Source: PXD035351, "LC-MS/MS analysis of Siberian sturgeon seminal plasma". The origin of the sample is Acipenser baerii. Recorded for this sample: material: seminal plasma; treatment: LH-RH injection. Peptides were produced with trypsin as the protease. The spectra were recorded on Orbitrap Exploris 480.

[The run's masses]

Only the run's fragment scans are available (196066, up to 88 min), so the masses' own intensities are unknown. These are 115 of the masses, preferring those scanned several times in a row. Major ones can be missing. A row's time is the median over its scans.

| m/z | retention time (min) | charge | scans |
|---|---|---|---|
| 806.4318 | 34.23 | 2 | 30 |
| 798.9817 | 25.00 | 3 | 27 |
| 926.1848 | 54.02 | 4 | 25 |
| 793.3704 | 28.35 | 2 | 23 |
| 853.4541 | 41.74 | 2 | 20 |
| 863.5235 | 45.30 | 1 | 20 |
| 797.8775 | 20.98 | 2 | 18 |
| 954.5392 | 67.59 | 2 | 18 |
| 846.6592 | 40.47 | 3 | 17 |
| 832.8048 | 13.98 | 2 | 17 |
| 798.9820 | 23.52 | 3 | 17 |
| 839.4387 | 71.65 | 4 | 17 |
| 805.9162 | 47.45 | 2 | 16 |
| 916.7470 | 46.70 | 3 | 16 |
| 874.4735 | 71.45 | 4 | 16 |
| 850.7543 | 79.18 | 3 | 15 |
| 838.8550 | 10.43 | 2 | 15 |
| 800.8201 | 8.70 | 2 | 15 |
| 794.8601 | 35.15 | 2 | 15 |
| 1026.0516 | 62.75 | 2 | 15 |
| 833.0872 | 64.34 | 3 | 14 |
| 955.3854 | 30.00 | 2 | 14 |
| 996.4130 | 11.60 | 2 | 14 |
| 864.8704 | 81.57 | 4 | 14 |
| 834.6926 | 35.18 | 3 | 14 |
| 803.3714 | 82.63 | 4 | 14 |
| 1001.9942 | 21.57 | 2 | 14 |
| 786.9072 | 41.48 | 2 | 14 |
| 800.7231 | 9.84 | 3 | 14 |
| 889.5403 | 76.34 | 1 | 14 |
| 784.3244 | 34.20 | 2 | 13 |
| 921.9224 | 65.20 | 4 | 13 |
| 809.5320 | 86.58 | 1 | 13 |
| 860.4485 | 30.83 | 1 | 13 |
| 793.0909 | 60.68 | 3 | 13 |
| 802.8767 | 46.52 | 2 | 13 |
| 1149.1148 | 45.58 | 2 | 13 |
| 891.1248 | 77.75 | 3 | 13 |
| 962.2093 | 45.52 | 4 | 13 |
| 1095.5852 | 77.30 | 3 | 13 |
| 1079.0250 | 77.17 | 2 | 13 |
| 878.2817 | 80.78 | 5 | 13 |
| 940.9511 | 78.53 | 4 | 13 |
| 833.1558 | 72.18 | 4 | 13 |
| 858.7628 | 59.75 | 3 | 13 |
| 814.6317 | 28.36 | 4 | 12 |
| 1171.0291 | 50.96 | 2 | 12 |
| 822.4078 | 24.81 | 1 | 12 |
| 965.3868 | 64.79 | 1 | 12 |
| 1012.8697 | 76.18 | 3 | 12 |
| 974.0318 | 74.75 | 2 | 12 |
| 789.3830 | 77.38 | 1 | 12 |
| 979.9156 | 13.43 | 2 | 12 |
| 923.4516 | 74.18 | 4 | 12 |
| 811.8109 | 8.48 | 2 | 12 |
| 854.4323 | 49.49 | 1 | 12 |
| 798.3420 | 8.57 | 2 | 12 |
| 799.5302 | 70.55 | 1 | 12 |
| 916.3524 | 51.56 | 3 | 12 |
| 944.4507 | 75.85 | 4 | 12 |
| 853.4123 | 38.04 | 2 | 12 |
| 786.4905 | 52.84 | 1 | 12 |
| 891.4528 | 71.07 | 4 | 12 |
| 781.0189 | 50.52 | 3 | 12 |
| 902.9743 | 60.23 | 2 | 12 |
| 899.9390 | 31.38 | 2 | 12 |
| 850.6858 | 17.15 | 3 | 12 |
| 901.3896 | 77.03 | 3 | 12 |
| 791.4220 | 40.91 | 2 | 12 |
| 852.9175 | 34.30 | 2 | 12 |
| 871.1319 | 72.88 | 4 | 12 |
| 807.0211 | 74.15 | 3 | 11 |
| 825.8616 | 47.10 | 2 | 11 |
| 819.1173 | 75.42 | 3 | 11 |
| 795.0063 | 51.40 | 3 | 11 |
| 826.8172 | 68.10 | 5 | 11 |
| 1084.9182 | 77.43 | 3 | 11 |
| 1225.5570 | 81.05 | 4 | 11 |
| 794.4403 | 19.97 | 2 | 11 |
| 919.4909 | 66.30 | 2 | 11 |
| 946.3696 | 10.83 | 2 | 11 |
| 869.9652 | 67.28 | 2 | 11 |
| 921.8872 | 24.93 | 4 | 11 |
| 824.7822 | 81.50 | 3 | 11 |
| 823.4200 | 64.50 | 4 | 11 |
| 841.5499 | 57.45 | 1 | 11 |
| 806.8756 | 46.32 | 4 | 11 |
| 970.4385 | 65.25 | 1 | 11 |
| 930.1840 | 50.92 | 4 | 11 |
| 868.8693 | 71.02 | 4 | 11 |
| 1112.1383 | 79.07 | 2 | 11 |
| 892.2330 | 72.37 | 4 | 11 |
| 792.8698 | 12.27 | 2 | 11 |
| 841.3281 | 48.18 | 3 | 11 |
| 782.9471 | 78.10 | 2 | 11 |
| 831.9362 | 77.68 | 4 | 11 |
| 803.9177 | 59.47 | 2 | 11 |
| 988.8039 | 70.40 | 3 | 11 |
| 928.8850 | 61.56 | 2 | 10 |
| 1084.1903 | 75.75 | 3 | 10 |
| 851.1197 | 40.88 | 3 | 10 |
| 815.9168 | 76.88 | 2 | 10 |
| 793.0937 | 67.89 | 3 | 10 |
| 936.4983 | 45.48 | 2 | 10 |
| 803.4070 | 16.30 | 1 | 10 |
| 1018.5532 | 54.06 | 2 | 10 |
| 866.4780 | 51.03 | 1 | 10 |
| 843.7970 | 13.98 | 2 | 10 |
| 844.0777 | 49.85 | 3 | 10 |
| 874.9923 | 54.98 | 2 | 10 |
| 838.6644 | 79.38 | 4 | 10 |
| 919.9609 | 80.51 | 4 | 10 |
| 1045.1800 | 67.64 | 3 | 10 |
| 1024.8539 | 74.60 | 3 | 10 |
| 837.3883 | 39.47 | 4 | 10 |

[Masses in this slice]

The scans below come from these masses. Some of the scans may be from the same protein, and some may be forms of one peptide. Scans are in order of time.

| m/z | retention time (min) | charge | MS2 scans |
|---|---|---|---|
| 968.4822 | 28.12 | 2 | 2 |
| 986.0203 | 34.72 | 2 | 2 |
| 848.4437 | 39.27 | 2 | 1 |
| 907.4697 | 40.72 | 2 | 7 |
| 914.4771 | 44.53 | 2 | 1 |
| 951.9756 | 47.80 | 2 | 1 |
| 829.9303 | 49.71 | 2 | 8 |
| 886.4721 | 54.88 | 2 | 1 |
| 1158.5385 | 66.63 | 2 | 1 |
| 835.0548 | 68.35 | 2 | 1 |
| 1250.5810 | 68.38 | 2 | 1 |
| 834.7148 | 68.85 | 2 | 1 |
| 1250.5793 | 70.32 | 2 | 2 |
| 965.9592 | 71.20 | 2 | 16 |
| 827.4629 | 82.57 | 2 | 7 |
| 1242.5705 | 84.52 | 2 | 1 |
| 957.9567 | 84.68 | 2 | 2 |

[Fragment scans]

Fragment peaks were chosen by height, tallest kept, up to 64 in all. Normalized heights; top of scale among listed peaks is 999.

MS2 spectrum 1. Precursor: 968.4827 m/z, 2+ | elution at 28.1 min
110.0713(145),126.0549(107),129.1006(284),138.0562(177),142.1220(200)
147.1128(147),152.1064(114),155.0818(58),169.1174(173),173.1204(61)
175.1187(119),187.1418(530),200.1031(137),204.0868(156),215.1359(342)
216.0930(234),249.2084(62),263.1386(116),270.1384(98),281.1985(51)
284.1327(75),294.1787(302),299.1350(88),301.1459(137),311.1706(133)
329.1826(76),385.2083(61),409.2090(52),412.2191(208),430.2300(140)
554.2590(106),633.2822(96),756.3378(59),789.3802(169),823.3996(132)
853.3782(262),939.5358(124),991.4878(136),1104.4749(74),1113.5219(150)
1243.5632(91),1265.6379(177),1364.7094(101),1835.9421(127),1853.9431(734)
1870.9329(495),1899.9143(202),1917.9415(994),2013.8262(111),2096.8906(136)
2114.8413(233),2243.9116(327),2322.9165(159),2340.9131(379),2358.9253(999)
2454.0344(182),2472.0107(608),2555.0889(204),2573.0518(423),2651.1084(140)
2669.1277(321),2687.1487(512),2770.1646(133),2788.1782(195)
Explained peaks:
| m/z | ion |
|---|---|
| 294.1787 | y2 |
| 129.1006 | y1-H2O |
| 1265.6379 | y11 |
| 147.1128 | y1 |
| 200.1031 | b2 |
| 301.1459 | b3 |
| 823.3996 | y7 |
| 554.2590 | b6-H2O |
| 1364.7094 | y12 |
| 409.2090 | y3 |
Ranked matches: {"QATVGDVNTARPGM[Oxidation]LDFK": "fairly confident, 90%"}
From: Voltage-dependent calcium channel gamma-like subunit (EOD39_1175, A0A444UFM3, Acipenser ruthenus)

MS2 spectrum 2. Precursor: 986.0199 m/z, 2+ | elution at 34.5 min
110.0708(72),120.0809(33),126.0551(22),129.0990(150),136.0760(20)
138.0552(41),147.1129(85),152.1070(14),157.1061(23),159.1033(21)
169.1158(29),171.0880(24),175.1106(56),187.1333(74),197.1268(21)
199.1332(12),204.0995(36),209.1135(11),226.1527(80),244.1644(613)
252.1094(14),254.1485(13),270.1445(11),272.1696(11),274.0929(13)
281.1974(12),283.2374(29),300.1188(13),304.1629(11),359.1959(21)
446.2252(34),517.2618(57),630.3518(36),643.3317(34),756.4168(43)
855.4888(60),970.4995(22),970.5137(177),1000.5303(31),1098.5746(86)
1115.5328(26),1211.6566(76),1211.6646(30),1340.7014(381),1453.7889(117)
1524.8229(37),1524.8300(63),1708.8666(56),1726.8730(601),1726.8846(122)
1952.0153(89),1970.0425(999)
Explained peaks:
| m/z | ion |
|---|---|
| 1970.0425 | precursor |
| 244.1644 | y2 |
| 1726.8730 | b15 |
| 1340.7014 | b11 |
| 970.5137 | b8 |
| 1453.7889 | b12 |
| 1098.5746 | b9 |
| 147.1129 | y1 |
| 1211.6566 | b10 |
| 110.0708 | H immonium |
| 855.4888 | b7 |
| 517.2618 | y5 |
| 1708.8666 | b15-H2O |
| 756.4168 | b6 |
| 1524.8229 | b13 |
| 630.3518 | y6 |
| 446.2252 | y4 |
| 643.3317 | b5 |
| 1000.5303 | y9 |
| 359.1959 | y3 |
| 136.0760 | Y immonium |
| 300.1188 | internal-SDP |
Ranked matches: {"RYVSHIVDQLEIASDPK via the M+1 peak": "confident, 99%"}
From: Collagen alpha-3(VI) chain (EOD39_2079, A0A444U4C8, Acipenser ruthenus)

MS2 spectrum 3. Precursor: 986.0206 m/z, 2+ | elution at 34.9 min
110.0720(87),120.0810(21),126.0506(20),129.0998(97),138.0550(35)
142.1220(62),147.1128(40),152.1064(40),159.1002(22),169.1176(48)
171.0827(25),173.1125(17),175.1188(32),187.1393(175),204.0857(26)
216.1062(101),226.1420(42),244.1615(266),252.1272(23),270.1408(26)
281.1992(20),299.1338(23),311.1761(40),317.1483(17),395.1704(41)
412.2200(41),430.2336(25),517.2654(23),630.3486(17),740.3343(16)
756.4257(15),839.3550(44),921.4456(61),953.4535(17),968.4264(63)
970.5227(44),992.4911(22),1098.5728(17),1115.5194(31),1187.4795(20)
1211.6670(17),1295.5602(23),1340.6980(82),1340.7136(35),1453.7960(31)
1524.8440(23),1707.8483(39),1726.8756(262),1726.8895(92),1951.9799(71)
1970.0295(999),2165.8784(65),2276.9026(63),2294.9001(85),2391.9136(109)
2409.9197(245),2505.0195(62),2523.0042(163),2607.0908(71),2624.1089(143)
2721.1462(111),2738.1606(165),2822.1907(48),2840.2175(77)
Explained peaks:
| m/z | ion |
|---|---|
| 244.1615 | y2 |
| 1726.8756 | b15 |
| 110.0720 | H immonium |
| 1340.6980 | b11 |
| 970.5227 | b8 |
| 147.1128 | y1 |
| 1453.7960 | b12 |
| 1524.8440 | b13 |
| 517.2654 | y5 |
| 1098.5728 | b9 |
| 1211.6670 | b10 |
| 630.3486 | y6 |
| 756.4257 | b6 |
Ranked matches: {"RYVSHIVDQLEIASDPK via the M+1 peak": "confident, 99%"}
From: Collagen alpha-3(VI) chain (EOD39_2079, A0A444U4C8, Acipenser ruthenus)

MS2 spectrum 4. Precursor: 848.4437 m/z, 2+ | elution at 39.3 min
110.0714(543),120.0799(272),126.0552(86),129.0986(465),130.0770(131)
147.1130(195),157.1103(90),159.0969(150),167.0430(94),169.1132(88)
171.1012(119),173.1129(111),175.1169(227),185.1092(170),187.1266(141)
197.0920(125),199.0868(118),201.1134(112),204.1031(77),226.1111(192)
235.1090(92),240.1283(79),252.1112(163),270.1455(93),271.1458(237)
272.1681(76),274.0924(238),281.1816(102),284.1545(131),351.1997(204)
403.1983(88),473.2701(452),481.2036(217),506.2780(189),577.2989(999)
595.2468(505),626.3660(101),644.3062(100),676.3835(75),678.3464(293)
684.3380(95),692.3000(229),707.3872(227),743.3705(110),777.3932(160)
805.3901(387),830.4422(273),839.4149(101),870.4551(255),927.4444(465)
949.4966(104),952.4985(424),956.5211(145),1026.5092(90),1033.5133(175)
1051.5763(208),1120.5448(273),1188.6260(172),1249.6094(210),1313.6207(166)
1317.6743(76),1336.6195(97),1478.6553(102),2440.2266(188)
Explained peaks:
| m/z | ion |
|---|---|
| 110.0714 | H immonium |
| 952.4985 | y8 |
| 120.0799 | F immonium |
| 175.1169 | y1 |
| 1051.5763 | y9 |
| 506.2780 | y4 |
| 1188.6260 | y10 |
| 743.3705 | b6 |
| 839.4149 | precursor-NH3++ |
| 644.3062 | b5 |
| 272.1681 | y2 |
| 1317.6743 | y11 |
| 676.3835 | y6 |
Ranked matches: {"YTIEHVFEAVPHPR via the M+1 peak": "confident, 99%"}
From: Collagen alpha-3(VI) chain (EOD39_2079, A0A444U4C8, Acipenser ruthenus)

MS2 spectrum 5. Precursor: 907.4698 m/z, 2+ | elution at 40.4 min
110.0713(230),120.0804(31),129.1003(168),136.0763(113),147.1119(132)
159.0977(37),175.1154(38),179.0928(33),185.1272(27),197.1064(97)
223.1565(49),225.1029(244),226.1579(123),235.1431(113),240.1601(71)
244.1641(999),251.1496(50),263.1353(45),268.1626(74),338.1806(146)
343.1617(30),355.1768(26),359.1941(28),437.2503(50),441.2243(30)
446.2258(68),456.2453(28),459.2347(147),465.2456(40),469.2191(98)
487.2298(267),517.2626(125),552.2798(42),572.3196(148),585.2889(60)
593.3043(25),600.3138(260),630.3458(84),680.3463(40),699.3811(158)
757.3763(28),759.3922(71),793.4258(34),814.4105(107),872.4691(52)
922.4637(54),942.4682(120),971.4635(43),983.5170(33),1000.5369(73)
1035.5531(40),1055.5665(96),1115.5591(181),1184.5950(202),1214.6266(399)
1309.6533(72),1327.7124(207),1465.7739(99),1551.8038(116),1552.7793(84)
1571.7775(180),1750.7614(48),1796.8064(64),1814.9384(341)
Explained peaks:
| m/z | ion |
|---|---|
| 244.1641 | y2 |
| 1214.6266 | y11 |
| 487.2298 | b4 |
| 600.3138 | b5 |
| 110.0713 | H immonium |
| 1327.7124 | y12 |
| 1184.5950 | b10 |
| 1115.5591 | y10 |
| 699.3811 | b6 |
| 572.3196 | a5 |
| 459.2347 | a4 |
| 338.1806 | internal-SHI |
| 147.1119 | y1 |
| 517.2626 | y5 |
| 942.4682 | b8 |
| 1551.8038 | y14 |
| 136.0763 | Y immonium |
| 235.1431 | a2 |
| 814.4105 | b7 |
| 469.2191 | b4-H2O |
| 1552.7793 | b14-H2O |
| 630.3458 | y6 |
| 1000.5369 | y9 |
| 759.3922 | y7 |
| 446.2258 | y4 |
| 872.4691 | y8 |
| 251.1496 | internal-HI |
| 437.2503 | internal-VSHI |
| 223.1565 | internal-HI-CO |
| 465.2456 | internal-HIVD |
| 343.1617 | internal-VDQ |
| 359.1941 | y3 |
| 456.2453 | internal-IVDQ |
| 185.1272 | internal-IA |
Ranked matches: {"YVSHIVDQLEIASDPK": "confident, 99%"}
From: Collagen alpha-3(VI) chain (EOD39_2079, A0A444U4C8, Acipenser ruthenus)

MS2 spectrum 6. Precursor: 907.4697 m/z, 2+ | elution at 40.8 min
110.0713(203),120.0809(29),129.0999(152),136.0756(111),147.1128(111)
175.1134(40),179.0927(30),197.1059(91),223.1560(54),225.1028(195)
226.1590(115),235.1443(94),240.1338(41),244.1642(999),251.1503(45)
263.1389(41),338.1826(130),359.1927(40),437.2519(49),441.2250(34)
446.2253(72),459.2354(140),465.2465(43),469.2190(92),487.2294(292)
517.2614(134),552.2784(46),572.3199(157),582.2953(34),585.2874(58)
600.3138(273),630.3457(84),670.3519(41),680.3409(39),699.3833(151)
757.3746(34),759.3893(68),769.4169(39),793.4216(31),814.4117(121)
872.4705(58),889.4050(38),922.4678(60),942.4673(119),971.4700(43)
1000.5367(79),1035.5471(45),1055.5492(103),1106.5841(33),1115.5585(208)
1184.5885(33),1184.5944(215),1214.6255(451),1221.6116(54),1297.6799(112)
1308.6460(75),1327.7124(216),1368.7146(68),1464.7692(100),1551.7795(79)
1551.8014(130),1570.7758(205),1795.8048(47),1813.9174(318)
The same precursor as scan 5 and at about the same time. The peaks in common include scan 5's y6, y7, y8, y9, y10, y11, y12 and y14.
Explained peaks:
| m/z | ion |
|---|---|
| 244.1642 | y2 |
| 1214.6255 | y11 |
| 487.2294 | b4 |
| 600.3138 | b5 |
| 1327.7124 | y12 |
| 1184.5944 | b10 |
| 1115.5585 | y10 |
| 1570.7758 | b14 |
| 110.0713 | H immonium |
| 572.3199 | a5 |
| 699.3833 | b6 |
| 459.2354 | a4 |
| 517.2614 | y5 |
| 338.1826 | internal-SHI |
| 1551.8014 | y14 |
| 814.4117 | b7 |
| 942.4673 | b8 |
| 1297.6799 | b11 |
| 147.1128 | y1 |
| 136.0756 | Y immonium |
| 1055.5492 | b9 |
| 1464.7692 | y13 |
| 235.1443 | a2 |
| 469.2190 | b4-H2O |
| 630.3457 | y6 |
| 1000.5367 | y9 |
| 446.2253 | y4 |
| 1368.7146 | b12 |
| 759.3893 | y7 |
| 872.4705 | y8 |
| 223.1560 | internal-HI-CO |
| 437.2519 | internal-VSHI |
| 251.1503 | internal-HI |
| 465.2465 | internal-HIVD |
| 263.1389 | b2 |
| 359.1927 | y3 |
Ranked matches: {"YVSHIVDQLEIASDPK": "confident, 99%"}
From: Collagen alpha-3(VI) chain (EOD39_2079, A0A444U4C8, Acipenser ruthenus)

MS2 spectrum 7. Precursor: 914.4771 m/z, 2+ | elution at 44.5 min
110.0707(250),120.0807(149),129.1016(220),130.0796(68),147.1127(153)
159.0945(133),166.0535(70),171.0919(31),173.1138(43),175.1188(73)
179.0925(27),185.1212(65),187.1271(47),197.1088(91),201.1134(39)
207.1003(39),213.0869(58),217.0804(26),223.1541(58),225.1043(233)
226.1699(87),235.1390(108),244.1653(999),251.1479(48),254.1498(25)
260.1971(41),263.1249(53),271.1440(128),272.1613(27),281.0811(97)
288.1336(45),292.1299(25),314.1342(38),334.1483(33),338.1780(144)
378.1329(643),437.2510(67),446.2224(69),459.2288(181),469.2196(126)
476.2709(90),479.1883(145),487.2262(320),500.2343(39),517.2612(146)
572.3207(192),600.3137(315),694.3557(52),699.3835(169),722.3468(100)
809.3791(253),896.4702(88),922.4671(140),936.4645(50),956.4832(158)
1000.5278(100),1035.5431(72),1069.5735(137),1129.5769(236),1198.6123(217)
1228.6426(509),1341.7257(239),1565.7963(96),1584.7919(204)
Explained peaks: none made
Ranked matches: no reliable match

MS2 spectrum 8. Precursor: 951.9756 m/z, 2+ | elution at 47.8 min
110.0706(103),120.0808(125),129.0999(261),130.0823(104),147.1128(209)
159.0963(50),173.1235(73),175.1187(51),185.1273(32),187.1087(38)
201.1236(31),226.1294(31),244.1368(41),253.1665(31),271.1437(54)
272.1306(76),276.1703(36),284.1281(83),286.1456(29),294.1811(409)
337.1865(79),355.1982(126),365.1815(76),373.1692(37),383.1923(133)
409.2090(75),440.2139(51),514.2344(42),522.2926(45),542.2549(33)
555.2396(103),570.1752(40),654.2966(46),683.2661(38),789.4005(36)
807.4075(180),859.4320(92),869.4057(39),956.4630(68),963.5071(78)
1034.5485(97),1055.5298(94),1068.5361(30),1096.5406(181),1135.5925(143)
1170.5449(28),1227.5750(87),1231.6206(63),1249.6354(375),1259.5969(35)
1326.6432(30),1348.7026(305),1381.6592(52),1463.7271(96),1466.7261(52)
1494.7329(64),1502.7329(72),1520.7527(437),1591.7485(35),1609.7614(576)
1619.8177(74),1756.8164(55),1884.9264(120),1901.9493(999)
Compared with scan 1, this peptide measures about 33.01 Da lighter. Recurring here: scan 1's y1, y2 and y3.
Explained peaks:
| m/z | ion |
|---|---|
| 1609.7614 | b16 |
| 1520.7527 | y14 |
| 294.1811 | y2 |
| 1249.6354 | y11 |
| 1348.7026 | y12 |
| 147.1128 | y1 |
| 1096.5406 | b11 |
| 807.4075 | y7 |
| 1135.5925 | y10 |
| 383.1923 | b4 |
| 355.1982 | a4 |
| 120.0808 | F immonium |
| 555.2396 | b6 |
| 1034.5485 | y9 |
| 1463.7271 | y13 |
| 963.5071 | y8 |
| 365.1815 | b4-H2O |
| 409.2090 | y3 |
| 1619.8177 | y15 |
| 1502.7329 | y14-H2O |
| 1494.7329 | b15 |
| 1231.6206 | y11-H2O |
| 1756.8164 | b17 |
| 1381.6592 | b14 |
| 440.2139 | b5 |
| 522.2926 | y4 |
| 514.2344 | internal-PGMLD |
| 869.4057 | b9 |
| 373.1692 | internal-TVGD |
| 276.1703 | y2-H2O |
| 789.4005 | y7-H2O |
| 1591.7485 | b16-H2O |
| 201.1236 | internal-TV |
| 1068.5361 | a11 |
Ranked matches: {"[Gln->pyro-Glu]-QATVGDVNTARPGMLDFK": "confident, 99%"}
From: Voltage-dependent calcium channel gamma-like subunit (EOD39_1175, A0A444UFM3, Acipenser ruthenus)

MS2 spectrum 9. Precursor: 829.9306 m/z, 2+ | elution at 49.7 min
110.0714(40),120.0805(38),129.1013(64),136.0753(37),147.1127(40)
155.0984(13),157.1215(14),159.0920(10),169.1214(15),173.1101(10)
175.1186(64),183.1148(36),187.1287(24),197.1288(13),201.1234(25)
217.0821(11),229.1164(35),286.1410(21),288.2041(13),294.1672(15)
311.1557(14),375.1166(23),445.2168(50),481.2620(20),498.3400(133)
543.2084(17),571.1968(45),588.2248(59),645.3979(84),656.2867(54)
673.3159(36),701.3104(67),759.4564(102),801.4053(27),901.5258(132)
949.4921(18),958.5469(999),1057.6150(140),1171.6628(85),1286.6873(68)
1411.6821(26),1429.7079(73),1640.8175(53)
Explained peaks:
| m/z | ion |
|---|---|
| 958.5469 | y9 |
| 1057.6150 | y10 |
| 498.3400 | y4 |
| 901.5258 | y8 |
| 759.4564 | y6 |
| 1171.6628 | y11 |
| 1286.6873 | y12 |
| 701.3104 | b7 |
| 175.1186 | y1 |
| 120.0805 | F immonium |
| 673.3159 | a7 |
| 229.1164 | b2 |
| 201.1234 | a2 |
| 375.1166 | internal-DGSD |
| 286.1410 | b3 |
| 288.2041 | y2 |
Ranked matches: {"IDGSDNVGAANFPIIR": "confident, 99%"}
From: Collagen alpha-3(VI) chain (EOD39_2079, A0A444U4C8, Acipenser ruthenus)

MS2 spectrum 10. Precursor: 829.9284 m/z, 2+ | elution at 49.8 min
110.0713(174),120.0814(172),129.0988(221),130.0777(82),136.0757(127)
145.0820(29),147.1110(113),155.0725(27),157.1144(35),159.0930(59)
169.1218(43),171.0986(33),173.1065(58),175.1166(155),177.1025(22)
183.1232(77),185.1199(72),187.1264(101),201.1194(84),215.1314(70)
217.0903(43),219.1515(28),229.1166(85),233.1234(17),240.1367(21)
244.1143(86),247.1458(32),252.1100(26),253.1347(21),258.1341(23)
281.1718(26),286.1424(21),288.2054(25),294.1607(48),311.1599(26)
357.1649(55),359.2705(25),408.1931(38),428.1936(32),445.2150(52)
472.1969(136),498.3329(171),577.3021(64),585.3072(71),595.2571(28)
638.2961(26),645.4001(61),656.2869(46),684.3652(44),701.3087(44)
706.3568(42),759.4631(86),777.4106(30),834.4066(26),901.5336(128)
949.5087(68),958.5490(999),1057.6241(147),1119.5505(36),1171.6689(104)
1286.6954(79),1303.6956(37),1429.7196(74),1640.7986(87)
Same precursor as scan 9 and at about the same time. Shared peaks include that scan's y2, y4, y6, y8, y9, y10, y11 and y12.
Explained peaks:
| m/z | ion |
|---|---|
| 958.5490 | y9 |
| 120.0814 | F immonium |
| 498.3329 | y4 |
| 175.1166 | y1 |
| 1057.6241 | y10 |
| 901.5336 | y8 |
| 1171.6689 | y11 |
| 759.4631 | y6 |
| 229.1166 | b2 |
| 201.1194 | a2 |
| 1286.6954 | y12 |
| 645.4001 | y5 |
| 701.3087 | b7 |
| 288.2054 | y2 |
| 286.1424 | b3 |
Ranked matches: {"IDGSDNVGAANFPIIR": "confident, 99%"}
From: Collagen alpha-3(VI) chain (EOD39_2079, A0A444U4C8, Acipenser ruthenus)

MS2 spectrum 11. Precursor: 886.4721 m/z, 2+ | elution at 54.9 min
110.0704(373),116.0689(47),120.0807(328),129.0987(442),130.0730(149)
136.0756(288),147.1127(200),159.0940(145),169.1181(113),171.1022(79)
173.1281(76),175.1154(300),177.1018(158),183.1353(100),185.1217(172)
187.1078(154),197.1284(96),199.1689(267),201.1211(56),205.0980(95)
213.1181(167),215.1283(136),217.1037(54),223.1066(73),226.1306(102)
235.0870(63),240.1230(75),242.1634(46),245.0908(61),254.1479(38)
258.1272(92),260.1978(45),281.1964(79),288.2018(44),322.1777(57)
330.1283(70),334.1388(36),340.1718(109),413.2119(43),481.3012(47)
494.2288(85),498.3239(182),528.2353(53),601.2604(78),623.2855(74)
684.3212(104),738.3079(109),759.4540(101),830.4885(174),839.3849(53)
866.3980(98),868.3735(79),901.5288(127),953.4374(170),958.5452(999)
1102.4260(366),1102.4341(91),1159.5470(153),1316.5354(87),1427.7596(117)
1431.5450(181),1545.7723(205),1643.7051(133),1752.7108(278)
Relative to scan 9, the neutral mass is about 113.08 Da heavier. Recurring here: that scan's y2, y6, y8 and y9.
Explained peaks:
| m/z | ion |
|---|---|
| 958.5452 | y9 |
| 120.0807 | F immonium |
| 1545.7723 | y15 |
| 830.4885 | y7 |
| 901.5288 | y8 |
| 759.4540 | y6 |
| 288.2018 | y2 |
Ranked matches: {"LIDGSDNVGAANFPIIR": "fairly confident, 90%"}
From: Collagen alpha-3(VI) chain (EOD39_2079, A0A444U4C8, Acipenser ruthenus)

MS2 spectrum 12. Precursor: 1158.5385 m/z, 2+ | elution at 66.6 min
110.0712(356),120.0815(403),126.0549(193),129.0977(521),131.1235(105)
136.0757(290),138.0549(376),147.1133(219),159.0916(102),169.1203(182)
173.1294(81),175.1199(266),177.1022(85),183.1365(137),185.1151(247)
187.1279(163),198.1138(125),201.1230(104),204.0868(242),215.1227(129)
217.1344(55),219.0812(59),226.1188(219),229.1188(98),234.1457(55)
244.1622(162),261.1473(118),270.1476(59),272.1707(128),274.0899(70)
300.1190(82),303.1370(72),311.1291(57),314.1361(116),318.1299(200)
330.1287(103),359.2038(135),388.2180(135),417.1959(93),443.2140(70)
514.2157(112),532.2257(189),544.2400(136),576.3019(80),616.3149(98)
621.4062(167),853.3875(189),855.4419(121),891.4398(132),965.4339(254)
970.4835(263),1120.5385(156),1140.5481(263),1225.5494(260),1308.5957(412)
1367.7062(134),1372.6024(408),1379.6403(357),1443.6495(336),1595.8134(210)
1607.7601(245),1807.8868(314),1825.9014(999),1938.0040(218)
Explained peaks:
| m/z | ion |
|---|---|
| 1372.6024 | y12 |
| 120.0815 | F immonium |
| 1379.6403 | y13-CH4SO |
| 1443.6495 | y13 |
| 175.1199 | y1 |
| 1225.5494 | y11 |
| 965.4339 | y9 |
| 1607.7601 | y15-CH4SO |
| 318.1299 | b3 |
| 532.2257 | b5 |
| 359.2038 | y3 |
| 272.1707 | y2 |
| 514.2157 | b5-H2O |
| 330.1287 | internal-DVD |
| 417.1959 | b4 |
| 300.1190 | b3-H2O |
| 443.2140 | internal-DVDI |
Ranked matches: {"TTDVDIDIAFLM[Oxidation]DSSESTSPR": "confident, 99%"}
From: Collagen alpha-3(VI) chain (EOD39_2079, A0A444U4C8, Acipenser ruthenus)

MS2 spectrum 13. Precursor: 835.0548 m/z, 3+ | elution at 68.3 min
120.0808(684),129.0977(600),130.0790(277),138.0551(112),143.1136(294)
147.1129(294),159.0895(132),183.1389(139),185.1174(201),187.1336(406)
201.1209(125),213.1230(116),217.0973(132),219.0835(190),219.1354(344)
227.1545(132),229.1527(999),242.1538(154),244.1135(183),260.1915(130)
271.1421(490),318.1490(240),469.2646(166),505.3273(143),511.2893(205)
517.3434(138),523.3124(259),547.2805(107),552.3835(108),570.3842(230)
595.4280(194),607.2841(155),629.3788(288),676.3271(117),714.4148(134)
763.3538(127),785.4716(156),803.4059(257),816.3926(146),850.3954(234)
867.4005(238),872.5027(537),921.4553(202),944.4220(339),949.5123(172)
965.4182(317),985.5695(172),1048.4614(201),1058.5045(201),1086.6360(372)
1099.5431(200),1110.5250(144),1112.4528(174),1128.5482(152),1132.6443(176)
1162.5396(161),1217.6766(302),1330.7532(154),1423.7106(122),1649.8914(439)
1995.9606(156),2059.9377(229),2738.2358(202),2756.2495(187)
Explained peaks:
| m/z | ion |
|---|---|
| 120.0808 | F immonium |
| 944.4220 | b9 |
| 965.4182 | y9 |
| 850.3954 | y8 |
| 1048.4614 | y19-H2O++ |
| 1112.4528 | y10 |
| 1128.5482 | b11 |
| 1110.5250 | b11-H2O |
| 763.3538 | y7 |
| 676.3271 | y6 |
| 547.2805 | y5 |
Ranked matches: {"SPTTDVDIDIAFLM[Oxidation]DSSESTSPR via the M+3 peak": "fairly confident, 90%"}
From: Collagen alpha-3(VI) chain (EOD39_2079, A0A444U4C8, Acipenser ruthenus)

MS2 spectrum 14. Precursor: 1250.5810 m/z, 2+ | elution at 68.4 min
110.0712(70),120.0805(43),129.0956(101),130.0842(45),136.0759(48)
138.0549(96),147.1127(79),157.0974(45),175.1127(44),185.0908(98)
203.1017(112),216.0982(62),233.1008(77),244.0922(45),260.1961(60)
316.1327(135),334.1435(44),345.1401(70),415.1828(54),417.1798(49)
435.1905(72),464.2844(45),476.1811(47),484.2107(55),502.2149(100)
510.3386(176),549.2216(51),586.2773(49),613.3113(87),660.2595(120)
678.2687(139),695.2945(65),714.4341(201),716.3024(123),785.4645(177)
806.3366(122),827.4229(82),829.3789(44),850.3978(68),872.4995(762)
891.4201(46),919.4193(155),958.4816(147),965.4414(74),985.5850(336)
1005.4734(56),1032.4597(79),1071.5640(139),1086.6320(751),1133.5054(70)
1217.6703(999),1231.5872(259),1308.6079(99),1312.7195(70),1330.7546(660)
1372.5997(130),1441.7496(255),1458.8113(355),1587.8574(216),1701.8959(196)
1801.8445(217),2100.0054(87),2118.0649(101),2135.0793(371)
Compared with scan 12, the neutral mass is about 184.08 Da heavier. Recurring here: scan 12's y12. Shifted by that mass: that scan's b3 to 502.2149 (b5 here), b5 to 716.3024 (b7 here).
Explained peaks:
| m/z | ion |
|---|---|
| 1372.5997 | y12 |
| 716.3024 | b7 |
| 502.2149 | b5 |
| 1308.6079 | y12-CH4SO |
| 185.0908 | b2 |
| 850.3978 | y8 |
| 484.2107 | b5-H2O |
| 157.0974 | a2 |
| 829.3789 | b8 |
| 120.0805 | F immonium |
Ranked matches: {"SPTTDVDIDIAFLM[Oxidation]DSSESTSPR": "fairly confident, 90%"}
From: Collagen alpha-3(VI) chain (EOD39_2079, A0A444U4C8, Acipenser ruthenus)

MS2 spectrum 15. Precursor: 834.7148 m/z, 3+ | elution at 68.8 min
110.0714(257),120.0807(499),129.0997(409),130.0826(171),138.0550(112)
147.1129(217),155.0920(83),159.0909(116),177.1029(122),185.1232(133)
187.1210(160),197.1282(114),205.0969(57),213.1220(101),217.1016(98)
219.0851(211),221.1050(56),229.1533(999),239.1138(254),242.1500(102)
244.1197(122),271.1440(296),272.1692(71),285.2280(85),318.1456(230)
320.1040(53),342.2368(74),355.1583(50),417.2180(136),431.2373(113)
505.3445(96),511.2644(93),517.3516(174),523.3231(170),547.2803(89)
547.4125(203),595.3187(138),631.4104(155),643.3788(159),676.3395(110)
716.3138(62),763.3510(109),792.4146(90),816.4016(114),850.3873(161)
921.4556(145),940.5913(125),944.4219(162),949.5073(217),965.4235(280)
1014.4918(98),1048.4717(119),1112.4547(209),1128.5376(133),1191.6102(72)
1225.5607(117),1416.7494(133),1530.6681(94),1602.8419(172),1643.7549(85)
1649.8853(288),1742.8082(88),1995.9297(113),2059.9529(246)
Explained peaks:
| m/z | ion |
|---|---|
| 120.0807 | F immonium |
| 965.4235 | y9 |
| 1112.4547 | y10 |
| 944.4219 | b9 |
| 850.3873 | y8 |
| 1128.5376 | b11 |
| 1048.4717 | y19-H2O++ |
| 1225.5607 | y11 |
| 676.3395 | y6 |
| 763.3510 | y7 |
| 547.2803 | y5 |
| 272.1692 | y2 |
| 716.3138 | b7 |
Ranked matches: {"SPTTDVDIDIAFLM[Oxidation]DSSESTSPR via the M+2 peak": "confident, 99%"}
From: Collagen alpha-3(VI) chain (EOD39_2079, A0A444U4C8, Acipenser ruthenus)

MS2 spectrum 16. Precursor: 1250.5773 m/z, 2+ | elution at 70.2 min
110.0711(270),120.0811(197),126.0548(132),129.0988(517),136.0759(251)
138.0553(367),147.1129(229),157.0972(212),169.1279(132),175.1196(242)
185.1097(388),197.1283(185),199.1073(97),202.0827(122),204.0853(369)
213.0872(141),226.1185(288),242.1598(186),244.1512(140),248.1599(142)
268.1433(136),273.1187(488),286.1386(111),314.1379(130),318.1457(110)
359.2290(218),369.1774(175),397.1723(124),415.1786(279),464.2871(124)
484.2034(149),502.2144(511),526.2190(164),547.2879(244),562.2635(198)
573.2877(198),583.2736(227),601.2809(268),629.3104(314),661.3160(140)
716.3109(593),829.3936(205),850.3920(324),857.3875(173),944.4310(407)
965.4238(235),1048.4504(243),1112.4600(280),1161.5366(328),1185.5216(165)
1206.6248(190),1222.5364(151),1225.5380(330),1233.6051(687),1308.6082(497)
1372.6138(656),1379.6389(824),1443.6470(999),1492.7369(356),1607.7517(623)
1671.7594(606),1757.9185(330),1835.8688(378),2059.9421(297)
Same precursor as scan 14, but 2 min later. The peaks in common include that scan's b5, b7, b8, y8 and y12.
Explained peaks:
| m/z | ion |
|---|---|
| 1443.6470 | y13 |
| 1372.6138 | y12 |
| 1607.7517 | y15-CH4SO |
| 1671.7594 | y15 |
| 716.3109 | b7 |
| 502.2144 | b5 |
| 1308.6082 | y12-CH4SO |
| 944.4310 | b9 |
| 1835.8688 | y17-CH4SO |
| 1492.7369 | y14-CH4SO |
| 1225.5380 | y11 |
| 1161.5366 | y11-CH4SO |
| 850.3920 | y8 |
| 1112.4600 | y10 |
| 601.2809 | b6 |
| 547.2879 | y5 |
| 175.1196 | y1 |
| 965.4238 | y9 |
| 583.2736 | b6-H2O |
| 157.0972 | a2 |
| 829.3936 | b8 |
| 573.2877 | a6 |
| 120.0811 | F immonium |
| 369.1774 | b4-H2O |
| 484.2034 | b5-H2O |
| 286.1386 | b3 |
Ranked matches: {"SPTTDVDIDIAFLM[Oxidation]DSSESTSPR": "confident, 99%"}
From: Collagen alpha-3(VI) chain (EOD39_2079, A0A444U4C8, Acipenser ruthenus)

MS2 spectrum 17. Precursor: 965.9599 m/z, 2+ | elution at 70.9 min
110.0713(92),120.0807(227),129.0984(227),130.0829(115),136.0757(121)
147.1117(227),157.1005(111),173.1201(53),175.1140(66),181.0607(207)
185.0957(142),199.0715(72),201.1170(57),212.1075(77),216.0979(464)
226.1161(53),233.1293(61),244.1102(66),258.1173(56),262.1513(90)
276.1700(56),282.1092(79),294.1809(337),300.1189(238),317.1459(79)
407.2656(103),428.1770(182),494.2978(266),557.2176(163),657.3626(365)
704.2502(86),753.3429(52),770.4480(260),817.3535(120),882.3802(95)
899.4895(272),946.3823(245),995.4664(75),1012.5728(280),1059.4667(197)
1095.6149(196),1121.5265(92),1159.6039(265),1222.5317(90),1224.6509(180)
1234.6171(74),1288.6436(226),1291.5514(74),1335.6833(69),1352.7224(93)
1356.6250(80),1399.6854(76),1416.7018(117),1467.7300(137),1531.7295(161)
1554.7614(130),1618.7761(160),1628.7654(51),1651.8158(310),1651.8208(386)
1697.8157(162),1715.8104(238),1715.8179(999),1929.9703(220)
Explained peaks:
| m/z | ion |
|---|---|
| 1715.8179 | y14 |
| 216.0979 | b2 |
| 1651.8208 | y14-CH4SO |
| 657.3626 | y5 |
| 294.1809 | y2 |
| 1012.5728 | y8 |
| 899.4895 | y7 |
| 494.2978 | y4 |
| 1159.6039 | y9 |
| 770.4480 | y6 |
| 300.1189 | internal-PSD |
| 120.0807 | F immonium |
| 147.1117 | y1 |
| 1288.6436 | y10 |
| 1095.6149 | y9-CH4SO |
| 428.1770 | internal-QPSD |
| 1224.6509 | y10-CH4SO |
| 557.2176 | internal-PSDQE |
| 1697.8157 | y14-H2O |
| 1531.7295 | y12 |
| 1618.7761 | y13 |
| 1467.7300 | y12-CH4SO |
| 1554.7614 | y13-CH4SO |
| 136.0757 | Y immonium |
| 1416.7018 | y11 |
| 407.2656 | y3 |
| 282.1092 | internal-PSD-H2O |
| 1399.6854 | y11-NH3 |
| 199.0715 | b2-NH3 |
| 276.1700 | y2-H2O |
Ranked matches: {"SQPSDQEM[Oxidation]LEIYSLFK": "confident, 99%"}
From: Voltage-dependent calcium channel gamma-like subunit (EOD39_1175, A0A444UFM3, Acipenser ruthenus)

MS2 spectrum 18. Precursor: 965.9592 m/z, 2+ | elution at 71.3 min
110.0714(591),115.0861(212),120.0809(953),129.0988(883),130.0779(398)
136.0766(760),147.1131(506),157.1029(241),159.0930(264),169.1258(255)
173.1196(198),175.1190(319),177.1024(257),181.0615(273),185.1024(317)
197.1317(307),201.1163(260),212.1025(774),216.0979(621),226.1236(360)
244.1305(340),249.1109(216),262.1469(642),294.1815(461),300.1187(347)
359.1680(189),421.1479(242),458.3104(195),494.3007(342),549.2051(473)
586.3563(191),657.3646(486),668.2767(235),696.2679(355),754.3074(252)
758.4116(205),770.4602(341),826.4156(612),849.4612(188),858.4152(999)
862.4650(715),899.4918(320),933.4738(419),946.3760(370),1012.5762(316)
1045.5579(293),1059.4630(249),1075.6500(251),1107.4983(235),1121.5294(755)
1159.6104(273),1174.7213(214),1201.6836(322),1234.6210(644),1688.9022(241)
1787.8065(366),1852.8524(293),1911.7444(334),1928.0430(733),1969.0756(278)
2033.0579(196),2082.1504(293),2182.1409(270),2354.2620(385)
The same precursor as scan 17 and at about the same time. Shared peaks include scan 17's b2, y1, y2, y4, y5, y7, y8 and y9.
Explained peaks:
| m/z | ion |
|---|---|
| 858.4152 | y14++ |
| 120.0809 | F immonium |
| 136.0766 | Y immonium |
| 216.0979 | b2 |
| 826.4156 | y14-CH4SO++ |
| 147.1131 | y1 |
| 657.3646 | y5 |
| 294.1815 | y2 |
| 300.1187 | internal-PSD |
| 494.3007 | y4 |
| 899.4918 | y7 |
| 1012.5762 | y8 |
| 1159.6104 | y9 |
| 754.3074 | b7-H2O |
Ranked matches: {"SQPSDQEM[Oxidation]LEIYSLFK": "confident, 99%"}
From: Voltage-dependent calcium channel gamma-like subunit (EOD39_1175, A0A444UFM3, Acipenser ruthenus)

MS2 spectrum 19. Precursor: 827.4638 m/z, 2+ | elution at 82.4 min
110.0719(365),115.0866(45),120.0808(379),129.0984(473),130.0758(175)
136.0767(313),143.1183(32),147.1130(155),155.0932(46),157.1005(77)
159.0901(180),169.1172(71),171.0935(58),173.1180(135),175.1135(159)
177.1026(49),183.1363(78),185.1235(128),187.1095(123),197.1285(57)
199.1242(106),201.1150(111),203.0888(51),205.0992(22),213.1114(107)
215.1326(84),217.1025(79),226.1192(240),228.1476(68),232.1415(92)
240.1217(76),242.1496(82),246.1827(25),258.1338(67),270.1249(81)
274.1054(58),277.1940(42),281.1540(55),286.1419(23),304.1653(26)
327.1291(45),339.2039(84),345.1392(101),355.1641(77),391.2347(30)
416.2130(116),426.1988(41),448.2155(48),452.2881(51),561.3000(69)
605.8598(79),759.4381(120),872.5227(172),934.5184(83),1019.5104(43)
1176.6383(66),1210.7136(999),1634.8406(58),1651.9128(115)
Explained peaks:
| m/z | ion |
|---|---|
| 1210.7136 | y11 |
| 872.5227 | y8 |
| 759.4381 | y7 |
| 345.1392 | b4 |
| 232.1415 | y2 |
| 339.2039 | internal-PQI |
| 605.8598 | y11++ |
| 561.3000 | y5 |
| 274.1054 | internal-SEG |
| 452.2881 | internal-PQII |
| 448.2155 | y4 |
| 327.1291 | b4-H2O |
| 426.1988 | b5-H2O |
| 286.1419 | internal-EGV |
Ranked matches: {"ASEGVPQIIVVLTDGR": "fairly confident, 90%"}
From: Collagen alpha-3(VI) chain (EOD39_2079, A0A444U4C8, Acipenser ruthenus)

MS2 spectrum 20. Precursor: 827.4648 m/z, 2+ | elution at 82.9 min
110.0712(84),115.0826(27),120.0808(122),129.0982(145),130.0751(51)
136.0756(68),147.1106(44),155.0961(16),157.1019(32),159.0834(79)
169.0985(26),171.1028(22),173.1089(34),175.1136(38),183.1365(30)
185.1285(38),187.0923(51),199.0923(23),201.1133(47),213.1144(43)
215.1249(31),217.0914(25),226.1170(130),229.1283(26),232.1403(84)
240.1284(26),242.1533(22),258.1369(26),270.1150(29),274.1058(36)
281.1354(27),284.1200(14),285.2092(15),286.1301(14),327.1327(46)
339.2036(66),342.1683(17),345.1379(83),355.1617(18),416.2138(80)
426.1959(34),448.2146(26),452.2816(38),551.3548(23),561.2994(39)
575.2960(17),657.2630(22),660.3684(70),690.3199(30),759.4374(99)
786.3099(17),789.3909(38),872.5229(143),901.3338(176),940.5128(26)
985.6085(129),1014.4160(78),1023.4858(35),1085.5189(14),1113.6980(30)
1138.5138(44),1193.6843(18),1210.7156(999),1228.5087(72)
Same precursor as scan 19. Shared peaks include scan 19's b4, y2, y4, y5, y7, y8 and y11.
Explained peaks:
| m/z | ion |
|---|---|
| 1210.7156 | y11 |
| 872.5229 | y8 |
| 226.1170 | internal-PQ |
| 985.6085 | y9 |
| 759.4374 | y7 |
| 232.1403 | y2 |
| 345.1379 | b4 |
| 660.3684 | y6 |
| 339.2036 | internal-PQI |
| 327.1327 | b4-H2O |
| 561.2994 | y5 |
| 274.1058 | internal-SEG |
| 426.1959 | b5-H2O |
| 448.2146 | y4 |
| 551.3548 | internal-PQIIV |
| 1193.6843 | y11-NH3 |
Ranked matches: {"ASEGVPQIIVVLTDGR": "confident, 99%"}
From: Collagen alpha-3(VI) chain (EOD39_2079, A0A444U4C8, Acipenser ruthenus)

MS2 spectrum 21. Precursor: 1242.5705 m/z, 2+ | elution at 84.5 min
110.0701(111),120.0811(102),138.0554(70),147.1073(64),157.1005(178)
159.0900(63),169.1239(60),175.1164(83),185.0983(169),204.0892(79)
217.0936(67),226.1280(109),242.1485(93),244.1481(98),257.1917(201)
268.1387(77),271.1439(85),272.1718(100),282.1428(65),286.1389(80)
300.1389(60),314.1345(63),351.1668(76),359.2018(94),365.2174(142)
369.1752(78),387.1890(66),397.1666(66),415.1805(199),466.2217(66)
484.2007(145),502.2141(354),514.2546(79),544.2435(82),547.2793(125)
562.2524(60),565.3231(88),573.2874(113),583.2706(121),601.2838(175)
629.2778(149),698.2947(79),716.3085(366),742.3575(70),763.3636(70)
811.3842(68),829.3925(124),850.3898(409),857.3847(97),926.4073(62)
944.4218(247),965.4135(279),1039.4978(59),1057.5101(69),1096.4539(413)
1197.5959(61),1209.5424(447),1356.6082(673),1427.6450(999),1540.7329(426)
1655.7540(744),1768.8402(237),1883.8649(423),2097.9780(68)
Compared with scan 16, this peptide measures about 16.01 Da lighter. Recurring here: scan 16's b6, b7, b8, b9, y1, y5, y8 and y9. Shifted by that mass: scan 16's y10 to 1096.4539, y11 to 1209.5424, y12 to 1356.6082, y13 to 1427.6450, y15 to 1655.7540.
Explained peaks:
| m/z | ion |
|---|---|
| 1427.6450 | y13 |
| 1655.7540 | y15 |
| 1356.6082 | y12 |
| 1209.5424 | y11 |
| 1540.7329 | y14 |
| 1883.8649 | y17 |
| 1096.4539 | y10 |
| 850.3898 | y8 |
| 716.3085 | b7 |
| 502.2141 | b5 |
| 965.4135 | y9 |
| 944.4218 | b9 |
| 1768.8402 | y16 |
| 415.1805 | internal-PTTD |
| 601.2838 | b6 |
| 629.2778 | internal-PTTDVD |
| 484.2007 | b5-H2O |
| 547.2793 | y5 |
| 829.3925 | b8 |
| 583.2706 | b6-H2O |
| 573.2874 | a6 |
| 120.0811 | F immonium |
| 272.1718 | y2 |
| 359.2018 | y3 |
| 175.1164 | y1 |
| 286.1389 | b3 |
| 698.2947 | b7-H2O |
| 369.1752 | b4-H2O |
| 763.3636 | y7 |
| 1057.5101 | b10 |
| 2097.9780 | y19 |
| 811.3842 | b8-H2O |
| 387.1890 | b4 |
| 926.4073 | b9-H2O |
| 1039.4978 | b10-H2O |
Ranked matches: {"SPTTDVDIDIAFLMDSSESTSPR": "confident, 99%"}
From: Collagen alpha-3(VI) chain (EOD39_2079, A0A444U4C8, Acipenser ruthenus)

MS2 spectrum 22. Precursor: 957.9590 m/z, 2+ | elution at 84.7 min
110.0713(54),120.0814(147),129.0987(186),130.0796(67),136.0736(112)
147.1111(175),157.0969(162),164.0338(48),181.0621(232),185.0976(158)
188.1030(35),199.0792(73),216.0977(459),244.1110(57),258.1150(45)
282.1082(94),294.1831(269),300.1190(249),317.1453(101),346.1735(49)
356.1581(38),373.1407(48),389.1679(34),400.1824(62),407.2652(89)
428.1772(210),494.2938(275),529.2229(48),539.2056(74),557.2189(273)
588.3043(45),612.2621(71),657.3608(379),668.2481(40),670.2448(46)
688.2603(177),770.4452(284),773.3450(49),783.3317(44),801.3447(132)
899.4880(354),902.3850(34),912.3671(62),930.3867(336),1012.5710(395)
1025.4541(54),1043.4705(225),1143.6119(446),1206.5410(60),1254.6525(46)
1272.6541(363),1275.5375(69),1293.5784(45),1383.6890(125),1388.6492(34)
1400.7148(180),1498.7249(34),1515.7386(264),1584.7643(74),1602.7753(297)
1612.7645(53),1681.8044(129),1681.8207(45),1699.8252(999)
Relative to scan 18, this peptide measures about 16.00 Da lighter. The peaks in common include scan 18's b2, y1, y2, y4, y5, y7 and y8. Shifted by that mass: that scan's y9 to 1143.6119.
Explained peaks:
| m/z | ion |
|---|---|
| 1699.8252 | y14 |
| 216.0977 | b2 |
| 1143.6119 | y9 |
| 1012.5710 | y8 |
| 657.3608 | y5 |
| 1272.6541 | y10 |
| 899.4880 | y7 |
| 1602.7753 | y13 |
| 770.4452 | y6 |
| 494.2938 | y4 |
| 557.2189 | internal-PSDQE |
| 294.1831 | y2 |
| 1515.7386 | y12 |
| 300.1190 | internal-PSD |
| 428.1772 | internal-QPSD |
| 1400.7148 | y11 |
| 688.2603 | internal-PSDQEM |
| 147.1111 | y1 |
| 120.0814 | F immonium |
| 1383.6890 | y11-NH3 |
| 136.0736 | Y immonium |
| 282.1082 | internal-PSD-H2O |
| 407.2652 | y3 |
| 1584.7643 | y13-H2O |
| 400.1824 | b4 |
| 1254.6525 | y10-H2O |
| 1681.8207 | y14-H2O |
| 188.1030 | a2 |
| 1498.7249 | y12-NH3 |
Ranked matches: {"SQPSDQEMLEIYSLFK": "confident, 99%"}
From: Voltage-dependent calcium channel gamma-like subunit (EOD39_1175, A0A444UFM3, Acipenser ruthenus)

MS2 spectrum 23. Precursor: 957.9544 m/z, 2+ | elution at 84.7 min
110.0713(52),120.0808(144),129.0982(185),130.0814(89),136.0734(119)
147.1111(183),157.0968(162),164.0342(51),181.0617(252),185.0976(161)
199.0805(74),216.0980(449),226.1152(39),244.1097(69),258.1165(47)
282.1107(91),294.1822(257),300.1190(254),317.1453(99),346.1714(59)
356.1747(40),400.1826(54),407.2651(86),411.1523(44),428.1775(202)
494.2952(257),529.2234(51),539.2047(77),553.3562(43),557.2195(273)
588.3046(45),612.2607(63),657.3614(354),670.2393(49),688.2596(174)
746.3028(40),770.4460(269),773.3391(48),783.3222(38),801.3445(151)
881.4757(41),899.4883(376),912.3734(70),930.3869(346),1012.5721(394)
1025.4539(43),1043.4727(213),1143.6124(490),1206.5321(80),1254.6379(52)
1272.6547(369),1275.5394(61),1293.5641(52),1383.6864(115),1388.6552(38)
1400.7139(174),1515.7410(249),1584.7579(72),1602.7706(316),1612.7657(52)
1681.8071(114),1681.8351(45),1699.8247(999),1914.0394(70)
The same precursor as scan 22 and at about the same time. The peaks in common include scan 22's y7, y8, y9, y10, y11, y12, y13 and y14.
Explained peaks:
| m/z | ion |
|---|---|
| 1699.8247 | y14 |
| 1143.6124 | y9 |
| 216.0980 | b2 |
| 1012.5721 | y8 |
| 899.4883 | y7 |
| 1272.6547 | y10 |
| 657.3614 | y5 |
| 1602.7706 | y13 |
| 557.2195 | internal-PSDQE |
| 770.4460 | y6 |
| 494.2952 | y4 |
| 294.1822 | y2 |
| 300.1190 | internal-PSD |
| 1515.7410 | y12 |
| 428.1775 | internal-QPSD |
| 147.1111 | y1 |
| 1400.7139 | y11 |
| 688.2596 | internal-PSDQEM |
| 120.0808 | F immonium |
| 136.0734 | Y immonium |
| 1383.6864 | y11-NH3 |
| 1681.8071 | y14-H2O |
| 282.1107 | internal-PSD-H2O |
| 407.2651 | y3 |
| 1584.7579 | y13-H2O |
| 400.1826 | b4 |
| 1254.6379 | y10-H2O |
| 881.4757 | y7-H2O |
Ranked matches: {"SQPSDQEMLEIYSLFK": "fairly confident, 90%"}
From: Voltage-dependent calcium channel gamma-like subunit (EOD39_1175, A0A444UFM3, Acipenser ruthenus)

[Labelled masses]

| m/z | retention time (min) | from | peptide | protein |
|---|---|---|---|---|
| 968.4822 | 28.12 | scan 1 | QATVGDVNTARPGM[Oxidation]LDFK | Voltage-dependent calcium channel gamma-like subunit (A0A444UFM3) |
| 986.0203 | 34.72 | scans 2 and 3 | RYVSHIVDQLEIASDPK via the M+1 peak | Collagen alpha-3(VI) chain (A0A444U4C8) |
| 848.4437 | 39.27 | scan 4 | YTIEHVFEAVPHPR via the M+1 peak | Collagen alpha-3(VI) chain (A0A444U4C8) |
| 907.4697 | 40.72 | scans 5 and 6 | YVSHIVDQLEIASDPK | Collagen alpha-3(VI) chain (A0A444U4C8) |
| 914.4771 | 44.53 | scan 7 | unassigned | - |
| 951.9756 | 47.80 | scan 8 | [Gln->pyro-Glu]-QATVGDVNTARPGMLDFK | Voltage-dependent calcium channel gamma-like subunit (A0A444UFM3) |
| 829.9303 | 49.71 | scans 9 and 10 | IDGSDNVGAANFPIIR | Collagen alpha-3(VI) chain (A0A444U4C8) |
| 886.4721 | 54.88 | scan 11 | LIDGSDNVGAANFPIIR | Collagen alpha-3(VI) chain (A0A444U4C8) |
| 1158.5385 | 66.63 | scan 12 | TTDVDIDIAFLM[Oxidation]DSSESTSPR | Collagen alpha-3(VI) chain (A0A444U4C8) |
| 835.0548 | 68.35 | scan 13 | SPTTDVDIDIAFLM[Oxidation]DSSESTSPR via the M+3 peak | Collagen alpha-3(VI) chain (A0A444U4C8) |
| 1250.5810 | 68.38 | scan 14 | SPTTDVDIDIAFLM[Oxidation]DSSESTSPR | Collagen alpha-3(VI) chain (A0A444U4C8) |
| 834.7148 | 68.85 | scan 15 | SPTTDVDIDIAFLM[Oxidation]DSSESTSPR via the M+2 peak | Collagen alpha-3(VI) chain (A0A444U4C8) |
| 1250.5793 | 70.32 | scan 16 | SPTTDVDIDIAFLM[Oxidation]DSSESTSPR | Collagen alpha-3(VI) chain (A0A444U4C8) |
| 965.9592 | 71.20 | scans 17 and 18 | SQPSDQEM[Oxidation]LEIYSLFK | Voltage-dependent calcium channel gamma-like subunit (A0A444UFM3) |
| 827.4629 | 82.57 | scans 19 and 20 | ASEGVPQIIVVLTDGR | Collagen alpha-3(VI) chain (A0A444U4C8) |
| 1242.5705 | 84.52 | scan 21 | SPTTDVDIDIAFLMDSSESTSPR | Collagen alpha-3(VI) chain (A0A444U4C8) |
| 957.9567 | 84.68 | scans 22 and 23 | SQPSDQEMLEIYSLFK | Voltage-dependent calcium channel gamma-like subunit (A0A444UFM3) |

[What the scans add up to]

- Scans 1, 8, 17, 18, 22 and 23: 2 peptides of Voltage-dependent calcium channel gamma-like subunit (EOD39_1175, A0A444UFM3, Acipenser ruthenus). These scans cover residues 110-143 of its 336 residues.
- Scans 2, 3, 4, 5, 6, 9, 10, 11, 12, 13, 14, 15, 16, 19, 20 and 21: 8 peptides of Collagen alpha-3(VI) chain (EOD39_2079, A0A444U4C8, Acipenser ruthenus). These scans cover residues 263-278, 372-388, 3995-4017, 4024-4040 and 4105-4118 of its 4377 residues.